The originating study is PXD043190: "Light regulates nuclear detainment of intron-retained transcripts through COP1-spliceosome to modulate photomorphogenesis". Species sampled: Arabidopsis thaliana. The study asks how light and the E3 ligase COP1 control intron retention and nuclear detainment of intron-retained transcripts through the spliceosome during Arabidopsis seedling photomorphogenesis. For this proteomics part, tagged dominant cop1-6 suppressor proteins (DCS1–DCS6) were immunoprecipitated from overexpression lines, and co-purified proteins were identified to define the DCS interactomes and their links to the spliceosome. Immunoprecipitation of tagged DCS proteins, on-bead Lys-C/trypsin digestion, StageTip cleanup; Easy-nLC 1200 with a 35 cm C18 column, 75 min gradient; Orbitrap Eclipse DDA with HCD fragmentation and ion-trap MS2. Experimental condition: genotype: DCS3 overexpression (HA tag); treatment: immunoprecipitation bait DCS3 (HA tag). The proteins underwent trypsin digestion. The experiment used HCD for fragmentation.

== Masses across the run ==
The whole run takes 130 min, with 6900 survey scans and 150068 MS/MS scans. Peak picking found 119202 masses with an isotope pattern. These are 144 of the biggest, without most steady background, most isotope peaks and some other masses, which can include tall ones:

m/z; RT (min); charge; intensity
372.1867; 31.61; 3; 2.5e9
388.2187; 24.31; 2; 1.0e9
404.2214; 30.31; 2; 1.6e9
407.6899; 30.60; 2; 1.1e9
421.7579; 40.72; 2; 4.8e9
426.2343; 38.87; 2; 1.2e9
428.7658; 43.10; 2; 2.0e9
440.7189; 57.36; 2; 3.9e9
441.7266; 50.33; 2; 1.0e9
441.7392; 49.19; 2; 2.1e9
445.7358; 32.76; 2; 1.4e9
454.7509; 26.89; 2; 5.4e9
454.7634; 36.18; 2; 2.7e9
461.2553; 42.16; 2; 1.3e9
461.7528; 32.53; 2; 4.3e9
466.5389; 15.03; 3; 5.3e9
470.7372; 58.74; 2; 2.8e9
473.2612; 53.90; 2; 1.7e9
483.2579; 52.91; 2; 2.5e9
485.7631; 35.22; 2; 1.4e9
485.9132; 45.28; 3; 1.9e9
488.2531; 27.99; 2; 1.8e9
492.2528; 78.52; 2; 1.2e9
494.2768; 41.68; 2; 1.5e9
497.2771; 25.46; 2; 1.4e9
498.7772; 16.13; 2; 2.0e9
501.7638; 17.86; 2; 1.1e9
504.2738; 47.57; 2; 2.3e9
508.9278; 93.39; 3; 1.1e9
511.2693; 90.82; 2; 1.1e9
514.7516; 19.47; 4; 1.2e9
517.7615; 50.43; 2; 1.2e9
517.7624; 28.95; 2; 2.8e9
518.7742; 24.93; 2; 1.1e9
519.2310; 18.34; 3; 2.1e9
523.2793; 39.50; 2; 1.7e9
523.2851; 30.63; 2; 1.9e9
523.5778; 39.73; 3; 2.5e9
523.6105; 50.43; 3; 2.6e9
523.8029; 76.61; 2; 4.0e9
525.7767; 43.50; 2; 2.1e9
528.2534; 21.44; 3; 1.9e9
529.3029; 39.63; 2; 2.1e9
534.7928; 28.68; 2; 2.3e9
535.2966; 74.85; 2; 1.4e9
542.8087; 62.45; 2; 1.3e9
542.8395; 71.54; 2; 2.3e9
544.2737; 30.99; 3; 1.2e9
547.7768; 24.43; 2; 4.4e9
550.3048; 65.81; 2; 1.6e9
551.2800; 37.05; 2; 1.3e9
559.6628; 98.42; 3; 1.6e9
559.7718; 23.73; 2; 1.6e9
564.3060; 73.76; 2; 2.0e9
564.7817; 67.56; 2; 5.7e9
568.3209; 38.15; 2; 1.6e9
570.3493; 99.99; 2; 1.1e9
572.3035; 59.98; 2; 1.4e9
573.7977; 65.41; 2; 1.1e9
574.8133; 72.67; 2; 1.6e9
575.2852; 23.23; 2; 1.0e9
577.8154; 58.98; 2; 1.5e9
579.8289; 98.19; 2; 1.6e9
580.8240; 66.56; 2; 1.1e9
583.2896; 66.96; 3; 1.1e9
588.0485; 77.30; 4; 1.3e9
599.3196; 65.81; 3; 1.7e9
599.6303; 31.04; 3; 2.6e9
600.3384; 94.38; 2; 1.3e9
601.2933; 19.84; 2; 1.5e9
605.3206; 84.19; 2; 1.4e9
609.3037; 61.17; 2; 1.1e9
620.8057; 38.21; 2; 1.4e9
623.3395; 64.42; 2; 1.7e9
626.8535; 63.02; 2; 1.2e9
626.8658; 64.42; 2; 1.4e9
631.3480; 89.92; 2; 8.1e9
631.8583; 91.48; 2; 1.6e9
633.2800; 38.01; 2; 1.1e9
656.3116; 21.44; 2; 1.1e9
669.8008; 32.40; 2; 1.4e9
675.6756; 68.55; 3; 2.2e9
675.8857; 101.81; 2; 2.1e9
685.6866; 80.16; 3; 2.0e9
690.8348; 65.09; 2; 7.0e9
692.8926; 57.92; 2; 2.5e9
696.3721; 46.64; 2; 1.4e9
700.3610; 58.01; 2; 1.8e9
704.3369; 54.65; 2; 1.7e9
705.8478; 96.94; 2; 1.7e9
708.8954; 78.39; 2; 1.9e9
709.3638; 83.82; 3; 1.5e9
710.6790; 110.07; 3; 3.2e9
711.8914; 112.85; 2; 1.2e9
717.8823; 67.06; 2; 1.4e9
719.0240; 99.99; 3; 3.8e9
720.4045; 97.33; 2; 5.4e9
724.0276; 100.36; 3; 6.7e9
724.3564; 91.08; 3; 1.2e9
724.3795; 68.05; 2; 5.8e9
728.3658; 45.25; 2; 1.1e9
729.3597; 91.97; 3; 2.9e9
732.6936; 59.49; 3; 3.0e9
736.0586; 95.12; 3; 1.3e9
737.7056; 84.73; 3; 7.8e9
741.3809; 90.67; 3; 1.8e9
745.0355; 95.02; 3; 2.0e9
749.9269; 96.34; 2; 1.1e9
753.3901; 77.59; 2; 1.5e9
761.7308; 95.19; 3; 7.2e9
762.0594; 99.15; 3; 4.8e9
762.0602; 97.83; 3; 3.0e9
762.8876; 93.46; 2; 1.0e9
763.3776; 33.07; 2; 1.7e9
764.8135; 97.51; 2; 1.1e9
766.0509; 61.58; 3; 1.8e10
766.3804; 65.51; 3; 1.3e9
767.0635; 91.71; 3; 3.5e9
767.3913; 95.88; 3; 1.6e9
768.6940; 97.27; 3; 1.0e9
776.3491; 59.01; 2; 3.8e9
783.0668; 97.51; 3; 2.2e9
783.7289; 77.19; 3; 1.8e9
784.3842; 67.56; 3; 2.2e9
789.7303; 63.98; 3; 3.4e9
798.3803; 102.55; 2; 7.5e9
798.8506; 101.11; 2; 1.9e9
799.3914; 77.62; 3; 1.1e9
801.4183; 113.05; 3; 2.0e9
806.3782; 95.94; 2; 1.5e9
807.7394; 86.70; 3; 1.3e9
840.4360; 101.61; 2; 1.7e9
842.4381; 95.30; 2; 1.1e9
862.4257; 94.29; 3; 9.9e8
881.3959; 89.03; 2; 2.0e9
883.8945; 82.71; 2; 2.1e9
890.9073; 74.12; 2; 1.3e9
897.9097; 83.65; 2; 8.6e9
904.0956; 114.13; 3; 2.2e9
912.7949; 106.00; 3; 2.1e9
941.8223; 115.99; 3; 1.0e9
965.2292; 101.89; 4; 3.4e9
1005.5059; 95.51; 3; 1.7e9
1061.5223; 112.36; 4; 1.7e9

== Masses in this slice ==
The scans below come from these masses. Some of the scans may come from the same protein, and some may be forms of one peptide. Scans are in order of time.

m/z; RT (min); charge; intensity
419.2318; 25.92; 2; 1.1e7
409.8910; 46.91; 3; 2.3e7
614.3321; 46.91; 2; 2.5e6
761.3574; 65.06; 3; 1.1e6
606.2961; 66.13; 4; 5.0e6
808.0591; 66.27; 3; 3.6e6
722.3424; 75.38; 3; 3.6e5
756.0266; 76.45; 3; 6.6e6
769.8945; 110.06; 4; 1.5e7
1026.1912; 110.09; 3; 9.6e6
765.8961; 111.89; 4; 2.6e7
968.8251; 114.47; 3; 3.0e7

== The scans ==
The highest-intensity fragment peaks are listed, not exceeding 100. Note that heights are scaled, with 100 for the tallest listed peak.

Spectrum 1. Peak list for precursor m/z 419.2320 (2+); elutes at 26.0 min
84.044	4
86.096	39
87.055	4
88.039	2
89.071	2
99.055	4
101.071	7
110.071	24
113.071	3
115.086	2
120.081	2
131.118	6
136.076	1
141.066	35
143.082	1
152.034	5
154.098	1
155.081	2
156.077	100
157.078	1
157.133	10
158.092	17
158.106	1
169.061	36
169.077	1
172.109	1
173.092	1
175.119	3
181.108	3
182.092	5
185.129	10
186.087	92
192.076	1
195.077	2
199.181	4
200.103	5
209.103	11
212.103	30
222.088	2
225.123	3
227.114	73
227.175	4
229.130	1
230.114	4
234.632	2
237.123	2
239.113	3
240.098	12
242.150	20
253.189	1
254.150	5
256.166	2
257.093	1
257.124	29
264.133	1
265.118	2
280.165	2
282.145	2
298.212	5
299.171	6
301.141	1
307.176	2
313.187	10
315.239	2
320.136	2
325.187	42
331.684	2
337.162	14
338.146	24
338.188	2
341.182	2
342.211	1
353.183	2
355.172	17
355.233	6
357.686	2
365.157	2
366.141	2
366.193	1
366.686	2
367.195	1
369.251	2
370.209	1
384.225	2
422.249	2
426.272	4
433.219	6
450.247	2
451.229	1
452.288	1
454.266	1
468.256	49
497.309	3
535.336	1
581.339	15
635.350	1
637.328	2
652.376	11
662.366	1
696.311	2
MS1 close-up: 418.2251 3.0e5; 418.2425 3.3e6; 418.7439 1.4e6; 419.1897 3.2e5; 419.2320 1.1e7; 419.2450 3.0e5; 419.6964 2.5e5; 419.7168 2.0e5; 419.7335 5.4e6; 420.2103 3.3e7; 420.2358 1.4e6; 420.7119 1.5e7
Peak assignments: 156.077 y(1) +H, 227.114 y(2) +A, 355.172 y(3) +Q, 468.256 y(4) +L, 234.632 y(4)++, 581.339 y(5) +L, 652.376 y(6) +A, 186.087 b(2) +AN, 257.124 b(3) +A, 370.209 b(4) +L, 209.103 y(2)-H2O, 337.162 y(3)-H2O, 338.146 y(3)-NH3, 450.247 y(4)-H2O, 451.229 y(4)-NH3, 635.350 y(6)-NH3, 169.061 b(2)-NH3, 239.113 b(3)-H2O, 240.098 b(3)-NH3, 353.183 b(4)-NH3, 158.092 a(2), 229.130 a(3), 342.211 a(4), 157.133 int. AL-CO, 172.109 int. QA-CO, 185.129 int. AL, 199.181 int. LL-CO, 200.103 int. QA, 227.175 int. LL, 242.150 int. LQ, 298.212 int. ALL, 299.171 int. NAL, 313.187 int. LQA, 355.233 int. LLQ, 426.272 int. ALLQ, 84.044 immonium Q-NH3, 86.096 immonium L/I, 87.055 immonium N, 101.071 immonium Q, 110.071 immonium H, 157.078 y(1) isotope
Candidates, best first:
- ANALLQAH (99%)

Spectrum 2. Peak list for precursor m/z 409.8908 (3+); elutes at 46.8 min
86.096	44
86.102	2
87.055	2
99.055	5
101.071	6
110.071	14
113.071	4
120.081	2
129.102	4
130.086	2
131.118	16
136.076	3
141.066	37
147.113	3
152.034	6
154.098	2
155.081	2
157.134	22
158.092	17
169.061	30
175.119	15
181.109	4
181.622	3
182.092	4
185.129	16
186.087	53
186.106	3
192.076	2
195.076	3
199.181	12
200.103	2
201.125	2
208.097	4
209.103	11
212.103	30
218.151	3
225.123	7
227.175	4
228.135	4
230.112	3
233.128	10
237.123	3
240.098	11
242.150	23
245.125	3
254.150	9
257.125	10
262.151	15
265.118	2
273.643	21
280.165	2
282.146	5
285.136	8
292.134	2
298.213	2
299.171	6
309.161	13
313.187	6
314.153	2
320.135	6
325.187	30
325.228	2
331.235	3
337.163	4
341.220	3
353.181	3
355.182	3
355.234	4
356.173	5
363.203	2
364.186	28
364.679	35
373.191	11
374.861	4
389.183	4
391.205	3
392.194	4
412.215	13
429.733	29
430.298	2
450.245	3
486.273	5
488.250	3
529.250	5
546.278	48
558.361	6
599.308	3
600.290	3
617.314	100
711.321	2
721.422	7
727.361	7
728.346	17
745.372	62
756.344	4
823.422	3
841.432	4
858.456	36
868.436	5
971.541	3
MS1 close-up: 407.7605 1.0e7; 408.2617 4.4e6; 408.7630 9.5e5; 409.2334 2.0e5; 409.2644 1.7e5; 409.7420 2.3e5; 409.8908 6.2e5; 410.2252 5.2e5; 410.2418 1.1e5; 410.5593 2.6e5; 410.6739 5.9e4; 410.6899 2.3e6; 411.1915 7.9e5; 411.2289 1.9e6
Against scan 1, this peptide measures about 390.20 Da heavier. The peaks in common include that scan's b(2) and b(3). Shifted by that mass, divided by the ion's charge: that scan's y(1) to 546.278 (y(4) here), y(2) to 617.314 (y(5) here), y(3) to 745.372 (y(6) here), y(4) to 858.456 (y(7) here), y(4)++ to 429.733 (y(7)++ here).
Peak assignments: 175.119 y(1) +R, 262.151 y(2) +S, 546.278 y(4) +HF, 273.643 y(4)++, 617.314 y(5) +A, 309.161 y(5)++, 745.372 y(6) +Q, 373.191 y(6)++, 858.456 y(7) +L, 429.733 y(7)++, 971.541 y(8) +L, 486.273 y(8)++, 186.087 b(2) +AN, 257.125 b(3) +A, 245.125 y(2)-NH3, 391.205 y(3)-H2O, 392.194 y(3)-NH3, 529.250 y(4)-NH3, 599.308 y(5)-H2O, 600.290 y(5)-NH3, 727.361 y(6)-H2O, 728.346 y(6)-NH3, 364.186 y(6)-H2O++, 364.679 y(6)-NH3++, 841.432 y(7)-NH3, 169.061 b(2)-NH3, 240.098 b(3)-NH3, 353.181 b(4)-NH3, 158.092 a(2), 157.134 int. AL-CO, 181.109 int. AH-CO, 185.129 int. AL, 199.181 int. LL-CO, 200.103 int. QA, 209.103 int. AH, 227.175 int. LL, 242.150 int. LQ, 285.136 int. HF, 298.213 int. ALL, 299.171 int. NAL, 313.187 int. LQA, 337.163 int. QAH, 355.234 int. LLQ, 356.173 int. AHF, 450.245 int. LQAH, 86.096 immonium L/I, 87.055 immonium N, 101.071 immonium Q, 110.071 immonium H, 120.081 immonium F
Candidates, best first:
- ANALLQAHFSR (99%)

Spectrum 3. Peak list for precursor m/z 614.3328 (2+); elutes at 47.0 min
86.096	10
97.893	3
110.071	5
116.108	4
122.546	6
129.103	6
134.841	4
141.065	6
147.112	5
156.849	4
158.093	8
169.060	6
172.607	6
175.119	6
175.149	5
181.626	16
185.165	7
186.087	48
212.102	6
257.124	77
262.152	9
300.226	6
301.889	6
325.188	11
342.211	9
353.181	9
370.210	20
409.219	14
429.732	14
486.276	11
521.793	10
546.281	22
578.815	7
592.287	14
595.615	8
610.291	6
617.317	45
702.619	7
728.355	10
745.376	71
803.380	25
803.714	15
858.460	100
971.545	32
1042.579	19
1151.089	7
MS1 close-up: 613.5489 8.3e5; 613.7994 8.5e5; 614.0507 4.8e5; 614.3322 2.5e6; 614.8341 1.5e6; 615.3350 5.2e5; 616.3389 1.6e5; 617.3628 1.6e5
The same neutral mass as scan 2, in a different charge state and at about the same time. Recurring here: scan 2's y(2), y(4), y(5), y(6), y(7), y(7)++, y(8) and y(8)++.
Peak assignments: 175.119 y(1) +R, 262.152 y(2) +S, 409.219 y(3) +F, 546.281 y(4) +H, 617.317 y(5) +A, 745.376 y(6) +Q, 858.460 y(7) +L, 429.732 y(7)++, 971.545 y(8) +L, 486.276 y(8)++, 1042.579 y(9) +A, 521.793 y(9)++, 578.815 y(10)++ +N, 186.087 b(2) +AN, 257.124 b(3) +A, 370.210 b(4) +L, 728.355 y(6)-NH3, 169.060 b(2)-NH3, 353.181 b(4)-NH3, 158.093 a(2), 86.096 immonium L/I, 110.071 immonium H
Candidates, best first:
- ANALLQAHFSR (99%)

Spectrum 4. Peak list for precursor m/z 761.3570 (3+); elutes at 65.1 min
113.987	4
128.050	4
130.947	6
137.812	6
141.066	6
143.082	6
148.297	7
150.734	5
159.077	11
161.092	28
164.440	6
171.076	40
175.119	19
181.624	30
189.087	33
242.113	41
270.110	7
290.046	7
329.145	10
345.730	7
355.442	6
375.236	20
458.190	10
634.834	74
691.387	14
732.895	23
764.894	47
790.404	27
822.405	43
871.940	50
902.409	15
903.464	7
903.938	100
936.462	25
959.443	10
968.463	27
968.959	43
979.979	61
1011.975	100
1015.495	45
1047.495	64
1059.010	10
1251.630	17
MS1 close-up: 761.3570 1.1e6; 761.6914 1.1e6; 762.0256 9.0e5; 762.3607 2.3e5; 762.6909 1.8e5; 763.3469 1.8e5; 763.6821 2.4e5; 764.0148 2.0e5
Peak assignments: 175.119 y(1) +R, 375.236 y(3) +TV, 634.834 y(11)++, 764.894 y(13)++ +M(+15.99)I, 822.405 y(14)++ +D, 903.938 y(15)++ +Y, 968.463 y(16)++ +E, 1011.975 y(17)++ +S, 1047.495 y(18)++ +A, 189.087 b(2) +TS, 1251.630 y(11)-NH3, 732.895 y(13)-CH4SO++, 790.404 y(14)-CH4SO++, 871.940 y(15)-CH4SO++, 936.462 y(16)-CH4SO++, 979.979 y(17)-CH4SO++, 1015.495 y(18)-CH4SO++, 171.076 b(2)-H2O, 242.113 b(3)-H2O, 329.145 b(4)-H2O, 458.190 b(5)-H2O, 161.092 a(2), 141.066 int. SA-H2O, 159.077 int. SA, 968.959 y(16)++ isotope
Candidates, best first:
- TSASEYDM(+15.99)IPIRPGEEDTVR (99%)

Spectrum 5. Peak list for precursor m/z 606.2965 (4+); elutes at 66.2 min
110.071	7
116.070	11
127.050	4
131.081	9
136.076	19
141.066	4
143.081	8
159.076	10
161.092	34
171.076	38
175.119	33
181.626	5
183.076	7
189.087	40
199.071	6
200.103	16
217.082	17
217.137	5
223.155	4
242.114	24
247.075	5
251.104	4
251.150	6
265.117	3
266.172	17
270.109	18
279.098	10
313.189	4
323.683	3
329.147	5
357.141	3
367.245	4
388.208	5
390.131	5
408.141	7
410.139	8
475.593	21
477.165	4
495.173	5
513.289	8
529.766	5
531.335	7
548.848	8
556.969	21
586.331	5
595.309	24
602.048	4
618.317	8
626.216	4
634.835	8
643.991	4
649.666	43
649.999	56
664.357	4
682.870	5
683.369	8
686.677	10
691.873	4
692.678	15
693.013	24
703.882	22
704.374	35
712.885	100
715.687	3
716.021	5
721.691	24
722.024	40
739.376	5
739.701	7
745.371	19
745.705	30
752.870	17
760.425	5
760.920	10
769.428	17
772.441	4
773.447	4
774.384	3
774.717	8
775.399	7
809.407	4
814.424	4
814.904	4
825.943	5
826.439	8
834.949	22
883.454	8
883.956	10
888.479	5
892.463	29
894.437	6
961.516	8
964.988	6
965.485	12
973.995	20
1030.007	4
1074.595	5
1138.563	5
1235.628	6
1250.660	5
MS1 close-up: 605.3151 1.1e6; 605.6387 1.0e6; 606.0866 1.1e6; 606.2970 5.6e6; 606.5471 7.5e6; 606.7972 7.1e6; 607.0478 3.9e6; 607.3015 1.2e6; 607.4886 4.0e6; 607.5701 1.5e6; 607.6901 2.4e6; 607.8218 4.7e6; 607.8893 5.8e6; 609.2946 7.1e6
Compared with scan 4, the neutral mass is about 140.11 Da heavier. Shared peaks include scan 4's b(2) and y(1). Moved by the same mass, divided by the ion's charge: that scan's y(13)++ to 834.949 (y(14)++ here), y(14)++ to 892.463 (y(15)++ here), y(15)++ to 973.995 (y(16)++ here).
Peak assignments: 175.119 y(1) +R, 531.335 y(4) +TVR, 266.172 y(4)++, 323.683 y(5)++ +D, 388.208 y(6)++ +E, 529.766 y(9)++ +PGE, 664.357 y(11)++ +IR, 712.885 y(12)++ +P, 475.593 y(12)+++, 769.428 y(13)++ +I, 513.289 y(13)+++, 834.949 y(14)++ +M, 556.969 y(14)+++, 892.463 y(15)++ +D, 595.309 y(15)+++, 973.995 y(16)++ +Y, 649.666 y(16)+++, 692.678 y(17)+++ +E, 721.691 y(18)+++ +S, 745.371 y(19)+++ +A, 774.384 y(20)+++ +S, 189.087 b(2) +TS, 703.882 y(12)-H2O++, 704.374 y(12)-NH3++, 760.425 y(13)-H2O++, 760.920 y(13)-NH3++, 825.943 y(14)-H2O++, 826.439 y(14)-NH3++, 883.454 y(15)-H2O++, 883.956 y(15)-NH3++, 964.988 y(16)-H2O++, 965.485 y(16)-NH3++, 1030.007 y(17)-NH3++, 171.076 b(2)-H2O, 242.114 b(3)-H2O, 329.147 b(4)-H2O, 161.092 a(2), 602.048 parent-NH3++++, 131.081 int. SA-CO, 141.066 int. SA-H2O, 159.076 int. SA, 199.071 int. SE-H2O, 217.082 int. SE, 247.075 int. DM, 251.104 int. YD-CO, 279.098 int. YD, 367.245 int. PIR, 390.131 int. EYD-H2O, 408.141 int. EYD, 410.139 int. YDM, 495.173 int. SEYD, 136.076 immonium Y, 649.999 y(16)+++ isotope, 693.013 y(17)+++ isotope, 722.024 y(18)+++ isotope, 745.705 y(19)+++ isotope, 774.717 y(20)+++ isotope
Candidates, best first:
- TSASEYDMIPIRPGEEDTVRR (99%)

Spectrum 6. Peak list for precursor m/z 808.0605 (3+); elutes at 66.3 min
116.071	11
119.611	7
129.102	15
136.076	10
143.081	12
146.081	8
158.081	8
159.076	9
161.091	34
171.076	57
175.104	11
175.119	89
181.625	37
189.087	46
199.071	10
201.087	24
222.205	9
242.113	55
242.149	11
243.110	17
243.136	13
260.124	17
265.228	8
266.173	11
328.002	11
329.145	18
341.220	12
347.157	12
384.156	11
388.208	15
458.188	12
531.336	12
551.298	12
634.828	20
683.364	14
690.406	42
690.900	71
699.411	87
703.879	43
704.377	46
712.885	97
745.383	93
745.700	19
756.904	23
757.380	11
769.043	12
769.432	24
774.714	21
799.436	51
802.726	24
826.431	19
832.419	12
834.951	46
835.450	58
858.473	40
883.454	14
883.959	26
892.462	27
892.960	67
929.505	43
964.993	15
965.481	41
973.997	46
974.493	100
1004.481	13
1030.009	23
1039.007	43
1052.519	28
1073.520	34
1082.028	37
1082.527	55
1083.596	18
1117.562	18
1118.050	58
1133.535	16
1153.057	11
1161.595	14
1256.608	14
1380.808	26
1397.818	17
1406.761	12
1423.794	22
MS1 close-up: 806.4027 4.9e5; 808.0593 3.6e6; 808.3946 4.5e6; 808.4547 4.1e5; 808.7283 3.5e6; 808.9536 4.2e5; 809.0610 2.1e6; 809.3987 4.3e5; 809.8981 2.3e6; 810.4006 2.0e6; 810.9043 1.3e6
Same neutral mass as scan 5, in a different charge state and at about the same time. The peaks in common include that scan's y(4), y(4)++, y(6)++, y(12)++, y(13)++, y(14)++, y(15)++ and y(16)++.
Peak assignments: 175.119 y(1) +R, 531.336 y(4) +TVR, 266.173 y(4)++, 388.208 y(6)++ +ED, 712.885 y(12)++, 769.432 y(13)++ +I, 834.951 y(14)++ +M, 892.462 y(15)++ +D, 973.997 y(16)++ +Y, 1082.028 y(18)++ +SE, 1117.562 y(19)++ +A, 189.087 b(2) +TS, 260.124 b(3) +A, 347.157 b(4) +S, 1406.761 y(12)-H2O, 703.879 y(12)-H2O++, 704.377 y(12)-NH3++, 826.431 y(14)-NH3++, 883.454 y(15)-H2O++, 883.959 y(15)-NH3++, 964.993 y(16)-H2O++, 965.481 y(16)-NH3++, 1030.009 y(17)-NH3++, 1073.520 y(18)-NH3++, 171.076 b(2)-H2O, 242.113 b(3)-H2O, 329.145 b(4)-H2O, 458.188 b(5)-H2O, 161.091 a(2), 159.076 int. SA, 136.076 immonium Y, 835.450 y(14)++ isotope, 974.493 y(16)++ isotope, 1082.527 y(18)++ isotope
Candidates, best first:
- TSASEYDMIPIRPGEEDTVRR (99%)

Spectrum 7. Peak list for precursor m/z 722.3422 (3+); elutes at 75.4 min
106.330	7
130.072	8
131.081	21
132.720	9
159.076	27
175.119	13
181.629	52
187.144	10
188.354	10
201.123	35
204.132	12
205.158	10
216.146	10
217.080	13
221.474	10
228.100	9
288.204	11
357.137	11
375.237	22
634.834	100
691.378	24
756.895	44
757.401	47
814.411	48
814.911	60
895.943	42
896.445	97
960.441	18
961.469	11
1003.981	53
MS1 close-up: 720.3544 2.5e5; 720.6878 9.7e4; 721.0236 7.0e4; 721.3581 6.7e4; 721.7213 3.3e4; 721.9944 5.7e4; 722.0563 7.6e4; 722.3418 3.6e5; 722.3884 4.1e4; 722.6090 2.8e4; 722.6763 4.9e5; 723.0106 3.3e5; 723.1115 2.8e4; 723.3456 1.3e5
Relative to scan 4, this peptide measures about 117.04 Da lighter. The peaks in common include scan 4's y(1), y(3) and y(11)++.
Peak assignments: 175.119 y(1) +R, 375.237 y(3) +TV, 634.834 y(11)++, 691.378 y(12)++ +I, 756.895 y(13)++ +M, 814.411 y(14)++ +D, 895.943 y(15)++ +Y, 1003.981 y(17)++ +SE, 159.076 b(2) +SA, 228.100 b(3)-H2O, 357.137 b(4)-H2O, 131.081 a(2), 201.123 int. TV, 217.080 int. SE, 757.401 y(13)++ isotope, 814.911 y(14)++ isotope
Candidates, best first:
- SASEYDMIPIRPGEEDTVR (90%)

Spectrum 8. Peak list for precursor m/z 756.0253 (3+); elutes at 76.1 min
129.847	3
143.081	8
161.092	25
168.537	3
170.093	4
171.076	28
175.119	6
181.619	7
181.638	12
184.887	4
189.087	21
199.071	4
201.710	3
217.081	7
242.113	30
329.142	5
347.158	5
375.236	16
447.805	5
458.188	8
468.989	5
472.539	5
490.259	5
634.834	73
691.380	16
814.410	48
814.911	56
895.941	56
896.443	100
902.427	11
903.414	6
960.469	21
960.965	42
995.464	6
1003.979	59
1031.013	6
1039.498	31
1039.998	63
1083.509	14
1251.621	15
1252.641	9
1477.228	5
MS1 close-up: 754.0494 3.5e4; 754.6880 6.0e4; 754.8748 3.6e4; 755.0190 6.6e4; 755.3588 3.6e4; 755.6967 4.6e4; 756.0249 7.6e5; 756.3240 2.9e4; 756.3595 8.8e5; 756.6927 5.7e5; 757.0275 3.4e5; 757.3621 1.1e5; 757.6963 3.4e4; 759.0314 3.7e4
Relative to scan 4, this peptide measures about 16.00 Da lighter. Shared peaks include that scan's b(2), y(1), y(3) and y(11)++. Moved by the same mass, divided by the ion's charge: that scan's y(14)++ to 814.410, y(15)++ to 895.941, y(16)++ to 960.469, y(17)++ to 1003.979, y(18)++ to 1039.498.
Peak assignments: 175.119 y(1) +R, 375.236 y(3) +TV, 490.259 y(4) +D, 902.427 y(8), 634.834 y(11)++ +PIR, 691.380 y(12)++ +I, 814.410 y(14)++ +DM, 895.941 y(15)++ +Y, 960.469 y(16)++ +E, 1003.979 y(17)++ +S, 1039.498 y(18)++ +A, 189.087 b(2) +TS, 347.158 b(4) +AS, 995.464 y(17)-NH3++, 171.076 b(2)-H2O, 242.113 b(3)-H2O, 329.142 b(4)-H2O, 458.188 b(5)-H2O, 161.092 a(2), 199.071 int. SE-H2O, 217.081 int. SE, 814.911 y(14)++ isotope, 896.443 y(15)++ isotope, 960.965 y(16)++ isotope, 1039.998 y(18)++ isotope
Candidates, best first:
- TSASEYDMIPIRPGEEDTVR (99%)

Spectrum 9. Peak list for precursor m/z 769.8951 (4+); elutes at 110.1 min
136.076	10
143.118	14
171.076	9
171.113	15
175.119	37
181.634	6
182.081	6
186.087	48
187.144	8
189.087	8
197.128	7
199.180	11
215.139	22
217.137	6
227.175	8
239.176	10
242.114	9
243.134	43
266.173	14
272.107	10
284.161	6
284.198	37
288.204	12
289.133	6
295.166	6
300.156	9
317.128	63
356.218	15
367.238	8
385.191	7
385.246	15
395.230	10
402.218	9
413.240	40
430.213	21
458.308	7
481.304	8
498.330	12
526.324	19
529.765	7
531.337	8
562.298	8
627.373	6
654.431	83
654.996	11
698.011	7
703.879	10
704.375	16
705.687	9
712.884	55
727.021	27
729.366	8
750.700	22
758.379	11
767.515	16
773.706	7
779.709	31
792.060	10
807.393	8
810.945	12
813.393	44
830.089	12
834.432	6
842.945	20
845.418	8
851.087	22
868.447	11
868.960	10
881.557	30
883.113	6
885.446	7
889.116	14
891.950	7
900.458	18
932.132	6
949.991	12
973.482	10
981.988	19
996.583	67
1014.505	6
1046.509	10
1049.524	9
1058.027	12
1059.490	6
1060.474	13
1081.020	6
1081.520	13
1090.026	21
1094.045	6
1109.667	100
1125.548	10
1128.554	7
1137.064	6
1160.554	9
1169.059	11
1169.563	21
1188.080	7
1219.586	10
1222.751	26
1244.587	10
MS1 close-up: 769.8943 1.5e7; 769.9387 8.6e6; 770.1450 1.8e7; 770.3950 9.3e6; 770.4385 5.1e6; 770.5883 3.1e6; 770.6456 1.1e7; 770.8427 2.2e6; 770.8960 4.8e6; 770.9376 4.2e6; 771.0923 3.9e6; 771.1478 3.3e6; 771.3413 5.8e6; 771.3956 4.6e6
Compared with scan 6, this peptide measures about 654.39 Da heavier. Recurring here: that scan's y(1), y(4), y(4)++ and y(12)++.
Peak assignments: 175.119 y(1) +R, 531.337 y(4) +TVR, 266.173 y(4)++, 529.765 y(9)++, 712.884 y(12)++ +PIR, 842.945 y(14)++ +M(+15.99)I, 562.298 y(14)+++, 900.458 y(15)++ +D, 981.988 y(16)++ +Y, 654.996 y(16)+++, 1046.509 y(17)++ +E, 698.011 y(17)+++, 1090.026 y(18)++ +S, 727.021 y(18)+++, 1125.548 y(19)++ +A, 750.700 y(19)+++, 1169.059 y(20)++ +S, 779.709 y(20)+++, 1219.586 y(21)++ +T, 813.393 y(21)+++, 851.087 y(22)+++ +L, 171.113 b(2) +GL, 284.198 b(3) +L, 413.240 b(4) +E, 526.324 b(5) +I, 758.379 y(6)-NH3, 703.879 y(12)-H2O++, 704.375 y(12)-NH3++, 810.945 y(14)-CH4SO++, 834.432 y(14)-NH3++, 891.950 y(15)-NH3++, 949.991 y(16)-CH4SO++, 973.482 y(16)-NH3++, 1058.027 y(18)-CH4SO++, 1081.020 y(18)-H2O++, 1081.520 y(18)-NH3++, 1137.064 y(20)-CH4SO++, 1160.554 y(20)-NH3++, 395.230 b(4)-H2O, 143.118 a(2), 385.246 a(4), 498.330 a(5), 356.218 int. LLE, 136.076 immonium Y, 1169.563 y(20)++ isotope
Candidates, best first:
- GLLEILTSASEYDM(+15.99)IPIRPGEEDTVRR (99%)

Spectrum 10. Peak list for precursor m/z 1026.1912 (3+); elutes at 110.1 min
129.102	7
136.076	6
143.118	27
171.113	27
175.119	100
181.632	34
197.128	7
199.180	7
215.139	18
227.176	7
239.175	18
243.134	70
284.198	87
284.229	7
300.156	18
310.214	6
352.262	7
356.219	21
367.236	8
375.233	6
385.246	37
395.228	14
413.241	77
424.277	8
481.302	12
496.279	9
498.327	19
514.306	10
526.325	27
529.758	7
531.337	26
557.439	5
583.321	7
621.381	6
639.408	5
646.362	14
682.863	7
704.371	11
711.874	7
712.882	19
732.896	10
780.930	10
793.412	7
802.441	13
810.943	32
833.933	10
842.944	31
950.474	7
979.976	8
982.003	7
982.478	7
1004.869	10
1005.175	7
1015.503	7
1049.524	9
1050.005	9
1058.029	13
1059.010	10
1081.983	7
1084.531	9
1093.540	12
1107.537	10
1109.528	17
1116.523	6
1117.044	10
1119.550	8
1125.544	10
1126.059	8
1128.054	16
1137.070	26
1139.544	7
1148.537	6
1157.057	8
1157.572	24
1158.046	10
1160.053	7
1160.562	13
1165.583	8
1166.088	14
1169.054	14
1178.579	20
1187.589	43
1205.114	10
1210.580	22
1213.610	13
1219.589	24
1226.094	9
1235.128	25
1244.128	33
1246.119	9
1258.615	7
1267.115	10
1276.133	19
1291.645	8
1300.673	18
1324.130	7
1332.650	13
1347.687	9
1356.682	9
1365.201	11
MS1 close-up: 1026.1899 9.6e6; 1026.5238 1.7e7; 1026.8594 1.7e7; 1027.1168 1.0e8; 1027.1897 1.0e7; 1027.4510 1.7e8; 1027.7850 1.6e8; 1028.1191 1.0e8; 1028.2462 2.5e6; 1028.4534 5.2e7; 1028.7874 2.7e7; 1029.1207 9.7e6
The same neutral mass as scan 9, in a different charge state and at about the same time. The peaks in common include that scan's y(4), y(9)++, y(12)++, y(14)++, y(16)++, y(19)++, y(20)++ and y(21)++.
Peak assignments: 175.119 y(1) +R, 531.337 y(4) +TVR, 646.362 y(5) +D, 529.758 y(9)++, 712.882 y(12)++ +PIR, 842.944 y(14)++ +M(+15.99)I, 982.003 y(16)++ +YD, 1125.544 y(19)++ +ASE, 1169.054 y(20)++ +S, 1219.589 y(21)++ +T, 1276.133 y(22)++ +L, 1332.650 y(23)++ +I, 171.113 b(2) +GL, 284.198 b(3) +L, 413.241 b(4) +E, 526.325 b(5) +I, 639.408 b(6) +L, 1324.130 b(24)++, 514.306 y(4)-NH3, 704.371 y(12)-NH3++, 810.943 y(14)-CH4SO++, 833.933 y(14)-H2O++, 1093.540 y(19)-CH4SO++, 1116.523 y(19)-H2O++, 1117.044 y(19)-NH3++, 1137.070 y(20)-CH4SO++, 1160.053 y(20)-H2O++, 1160.562 y(20)-NH3++, 1187.589 y(21)-CH4SO++, 1210.580 y(21)-H2O++, 1244.128 y(22)-CH4SO++, 1267.115 y(22)-H2O++, 1300.673 y(23)-CH4SO++, 395.228 b(4)-H2O, 143.118 a(2), 385.246 a(4), 498.327 a(5), 197.128 int. LT-H2O, 199.180 int. LL-CO, 215.139 int. LT, 227.176 int. LL, 243.134 int. LE, 356.219 int. LLE, 136.076 immonium Y
Candidates, best first:
- GLLEILTSASEYDM(+15.99)IPIRPGEEDTVRR (99%)

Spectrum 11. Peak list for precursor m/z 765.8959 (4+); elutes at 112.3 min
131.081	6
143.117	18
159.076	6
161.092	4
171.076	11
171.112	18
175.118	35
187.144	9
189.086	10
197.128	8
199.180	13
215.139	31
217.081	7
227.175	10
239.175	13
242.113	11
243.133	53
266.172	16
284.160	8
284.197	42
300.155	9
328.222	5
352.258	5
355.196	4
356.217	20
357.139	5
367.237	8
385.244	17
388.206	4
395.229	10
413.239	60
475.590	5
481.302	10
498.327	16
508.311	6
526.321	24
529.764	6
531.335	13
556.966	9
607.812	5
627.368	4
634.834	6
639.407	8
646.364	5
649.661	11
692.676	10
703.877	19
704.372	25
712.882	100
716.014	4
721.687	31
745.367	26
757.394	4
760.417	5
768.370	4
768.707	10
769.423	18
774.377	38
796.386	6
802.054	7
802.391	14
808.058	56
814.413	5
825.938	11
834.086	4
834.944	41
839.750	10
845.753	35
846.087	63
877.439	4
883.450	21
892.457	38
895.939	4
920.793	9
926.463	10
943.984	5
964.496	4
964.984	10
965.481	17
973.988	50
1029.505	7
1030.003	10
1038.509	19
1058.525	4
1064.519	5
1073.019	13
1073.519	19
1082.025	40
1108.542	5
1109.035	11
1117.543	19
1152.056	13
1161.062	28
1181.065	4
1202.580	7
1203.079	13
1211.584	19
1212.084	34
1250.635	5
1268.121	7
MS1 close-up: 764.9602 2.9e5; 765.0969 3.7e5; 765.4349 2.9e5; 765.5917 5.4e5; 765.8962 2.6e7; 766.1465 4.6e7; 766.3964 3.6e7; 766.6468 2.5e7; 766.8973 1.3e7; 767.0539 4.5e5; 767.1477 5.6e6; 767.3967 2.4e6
Against scan 9, the neutral mass is about 16.00 Da lighter. The peaks in common include scan 9's b(3), b(4), b(5), y(1), y(4), y(4)++, y(9)++ and y(12)++. Moved by the same mass, divided by the ion's charge: scan 9's y(14)++ to 834.944, y(14)+++ to 556.966, y(15)++ to 892.457, y(16)++ to 973.988, y(16)+++ to 649.661.
Peak assignments: 175.118 y(1) +R, 531.335 y(4) +TVR, 266.172 y(4)++, 646.364 y(5) +D, 388.206 y(6)++ +E, 1058.525 y(9) +PGE, 529.764 y(9)++, 607.812 y(10)++ +R, 712.882 y(12)++ +PI, 475.590 y(12)+++, 769.423 y(13)++ +I, 834.944 y(14)++ +M, 556.966 y(14)+++, 892.457 y(15)++ +D, 973.988 y(16)++ +Y, 649.661 y(16)+++, 1038.509 y(17)++ +E, 692.676 y(17)+++, 1082.025 y(18)++ +S, 721.687 y(18)+++, 1117.543 y(19)++ +A, 745.367 y(19)+++, 1161.062 y(20)++ +S, 774.377 y(20)+++, 1211.584 y(21)++ +T, 808.058 y(21)+++, 1268.121 y(22)++ +L, 845.753 y(22)+++, 883.450 y(23)+++ +I, 926.463 y(24)+++ +E, 171.112 b(2) +GL, 284.197 b(3) +L, 413.239 b(4) +E, 526.321 b(5) +I, 639.407 b(6) +L, 757.394 y(6)-H2O, 703.877 y(12)-H2O++, 704.372 y(12)-NH3++, 760.417 y(13)-H2O++, 825.938 y(14)-H2O++, 964.984 y(16)-H2O++, 965.481 y(16)-NH3++, 1029.505 y(17)-H2O++, 1030.003 y(17)-NH3++, 1073.019 y(18)-H2O++, 1073.519 y(18)-NH3++, 1108.542 y(19)-H2O++, 1109.035 y(19)-NH3++, 1152.056 y(20)-H2O++, 1202.580 y(21)-H2O++, 1203.079 y(21)-NH3++, 395.229 b(4)-H2O, 508.311 b(5)-H2O, 143.117 a(2), 385.244 a(4), 498.327 a(5), 131.081 int. SA-CO, 159.076 int. SA, 161.092 int. TS-CO, 171.076 int. TS-H2O, 187.144 int. LT-CO, 189.086 int. TS, 197.128 int. LT-H2O, 199.180 int. LL-CO, 215.139 int. LT, 217.081 int. SE, 227.175 int. LL, 243.133 int. LE, 328.222 int. ILT, 356.217 int. LLE, 846.087 y(22)+++ isotope, 1212.084 y(21)++ isotope
Candidates, best first:
- GLLEILTSASEYDMIPIRPGEEDTVRR (99%)

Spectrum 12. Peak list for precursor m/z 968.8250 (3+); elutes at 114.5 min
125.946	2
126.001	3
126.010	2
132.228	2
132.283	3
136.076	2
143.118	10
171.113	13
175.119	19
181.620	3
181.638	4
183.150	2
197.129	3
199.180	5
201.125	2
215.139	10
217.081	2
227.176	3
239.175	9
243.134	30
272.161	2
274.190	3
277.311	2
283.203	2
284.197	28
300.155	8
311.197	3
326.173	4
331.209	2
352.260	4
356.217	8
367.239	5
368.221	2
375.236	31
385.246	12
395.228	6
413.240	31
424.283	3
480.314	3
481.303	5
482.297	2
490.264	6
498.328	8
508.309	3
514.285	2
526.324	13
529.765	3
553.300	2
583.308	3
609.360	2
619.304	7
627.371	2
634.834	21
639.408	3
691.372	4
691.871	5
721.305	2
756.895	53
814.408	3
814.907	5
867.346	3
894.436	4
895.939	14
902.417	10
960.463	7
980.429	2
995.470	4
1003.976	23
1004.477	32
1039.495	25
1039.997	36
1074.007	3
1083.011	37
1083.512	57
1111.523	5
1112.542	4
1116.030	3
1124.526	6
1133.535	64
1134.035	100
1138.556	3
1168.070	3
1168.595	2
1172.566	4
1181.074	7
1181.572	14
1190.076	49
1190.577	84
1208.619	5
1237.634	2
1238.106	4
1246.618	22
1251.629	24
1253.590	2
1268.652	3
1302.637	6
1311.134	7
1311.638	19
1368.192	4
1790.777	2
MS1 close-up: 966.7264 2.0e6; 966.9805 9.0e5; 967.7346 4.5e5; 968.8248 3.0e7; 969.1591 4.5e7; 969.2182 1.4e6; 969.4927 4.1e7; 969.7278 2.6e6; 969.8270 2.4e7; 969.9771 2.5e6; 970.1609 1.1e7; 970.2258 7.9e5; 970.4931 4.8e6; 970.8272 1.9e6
Relative to scan 11, the neutral mass is about 156.10 Da lighter. Shared peaks include that scan's b(2), b(3), b(4), b(5), b(6) and y(1). Shifted by that mass, divided by the ion's charge: scan 11's y(4) to 375.236 (y(3) here), y(5) to 490.264 (y(4) here), y(9) to 902.417 (y(8) here), y(10)++ to 529.765 (y(9)++ here), y(12)++ to 634.834 (y(11)++ here).
Peak assignments: 175.119 y(1) +R, 274.190 y(2) +V, 375.236 y(3) +T, 490.264 y(4) +D, 619.304 y(5) +E, 902.417 y(8) +PGE, 529.765 y(9)++ +R, 1268.652 y(11) +PI, 634.834 y(11)++, 691.372 y(12)++ +I, 756.895 y(13)++ +M, 814.408 y(14)++ +D, 895.939 y(15)++ +Y, 960.463 y(16)++ +E, 1003.976 y(17)++ +S, 1039.495 y(18)++ +A, 1083.011 y(19)++ +S, 1133.535 y(20)++ +T, 1190.076 y(21)++ +L, 1246.618 y(22)++ +I, 1311.134 y(23)++ +E, 171.113 b(2) +GL, 284.197 b(3) +L, 413.240 b(4) +E, 526.324 b(5) +I, 639.408 b(6) +L, 1251.629 y(11)-NH3, 995.470 y(17)-NH3++, 1074.007 y(19)-H2O++, 1124.526 y(20)-H2O++, 1181.074 y(21)-H2O++, 1181.572 y(21)-NH3++, 1238.106 y(22)-NH3++, 1302.637 y(23)-NH3++, 395.228 b(4)-H2O, 508.309 b(5)-H2O, 143.118 a(2), 385.246 a(4), 498.328 a(5), 197.129 int. LT-H2O, 199.180 int. LL-CO, 201.125 int. TV, 215.139 int. LT, 217.081 int. SE, 227.176 int. LL, 243.134 int. LE, 356.217 int. LLE, 136.076 immonium Y, 691.871 y(12)++ isotope, 814.907 y(14)++ isotope, 1004.477 y(17)++ isotope, 1039.997 y(18)++ isotope, 1083.512 y(19)++ isotope, 1134.035 y(20)++ isotope, 1190.577 y(21)++ isotope, 1311.638 y(23)++ isotope
Candidates, best first:
- GLLEILTSASEYDMIPIRPGEEDTVR (99%)

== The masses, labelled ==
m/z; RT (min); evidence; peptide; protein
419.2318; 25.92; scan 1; ANALLQAH; BRR2A
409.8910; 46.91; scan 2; ANALLQAHFSR; BRR2A
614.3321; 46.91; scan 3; ANALLQAHFSR; BRR2A
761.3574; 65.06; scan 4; TSASEYDM(+15.99)IPIRPGEEDTVR; BRR2A
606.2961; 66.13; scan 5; TSASEYDMIPIRPGEEDTVRR; BRR2A
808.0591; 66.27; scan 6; TSASEYDMIPIRPGEEDTVRR; BRR2A
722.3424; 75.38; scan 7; SASEYDMIPIRPGEEDTVR; BRR2A
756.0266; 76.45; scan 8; TSASEYDMIPIRPGEEDTVR; BRR2A
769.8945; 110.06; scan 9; GLLEILTSASEYDM(+15.99)IPIRPGEEDTVRR; BRR2A
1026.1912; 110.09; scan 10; GLLEILTSASEYDM(+15.99)IPIRPGEEDTVRR; BRR2A
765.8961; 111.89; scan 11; GLLEILTSASEYDMIPIRPGEEDTVRR; BRR2A
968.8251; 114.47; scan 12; GLLEILTSASEYDMIPIRPGEEDTVR; BRR2A

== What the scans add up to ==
- Scans 1, 2, 3, 4, 5, 6, 7, 8, 9, 10, 11 and 12: 7 peptides of DExH-box ATP-dependent RNA helicase DExH12 (BRR2A, Q9SYP1). These scans cover residues 1871-1897 and 1918-1928 of its 2171 residues.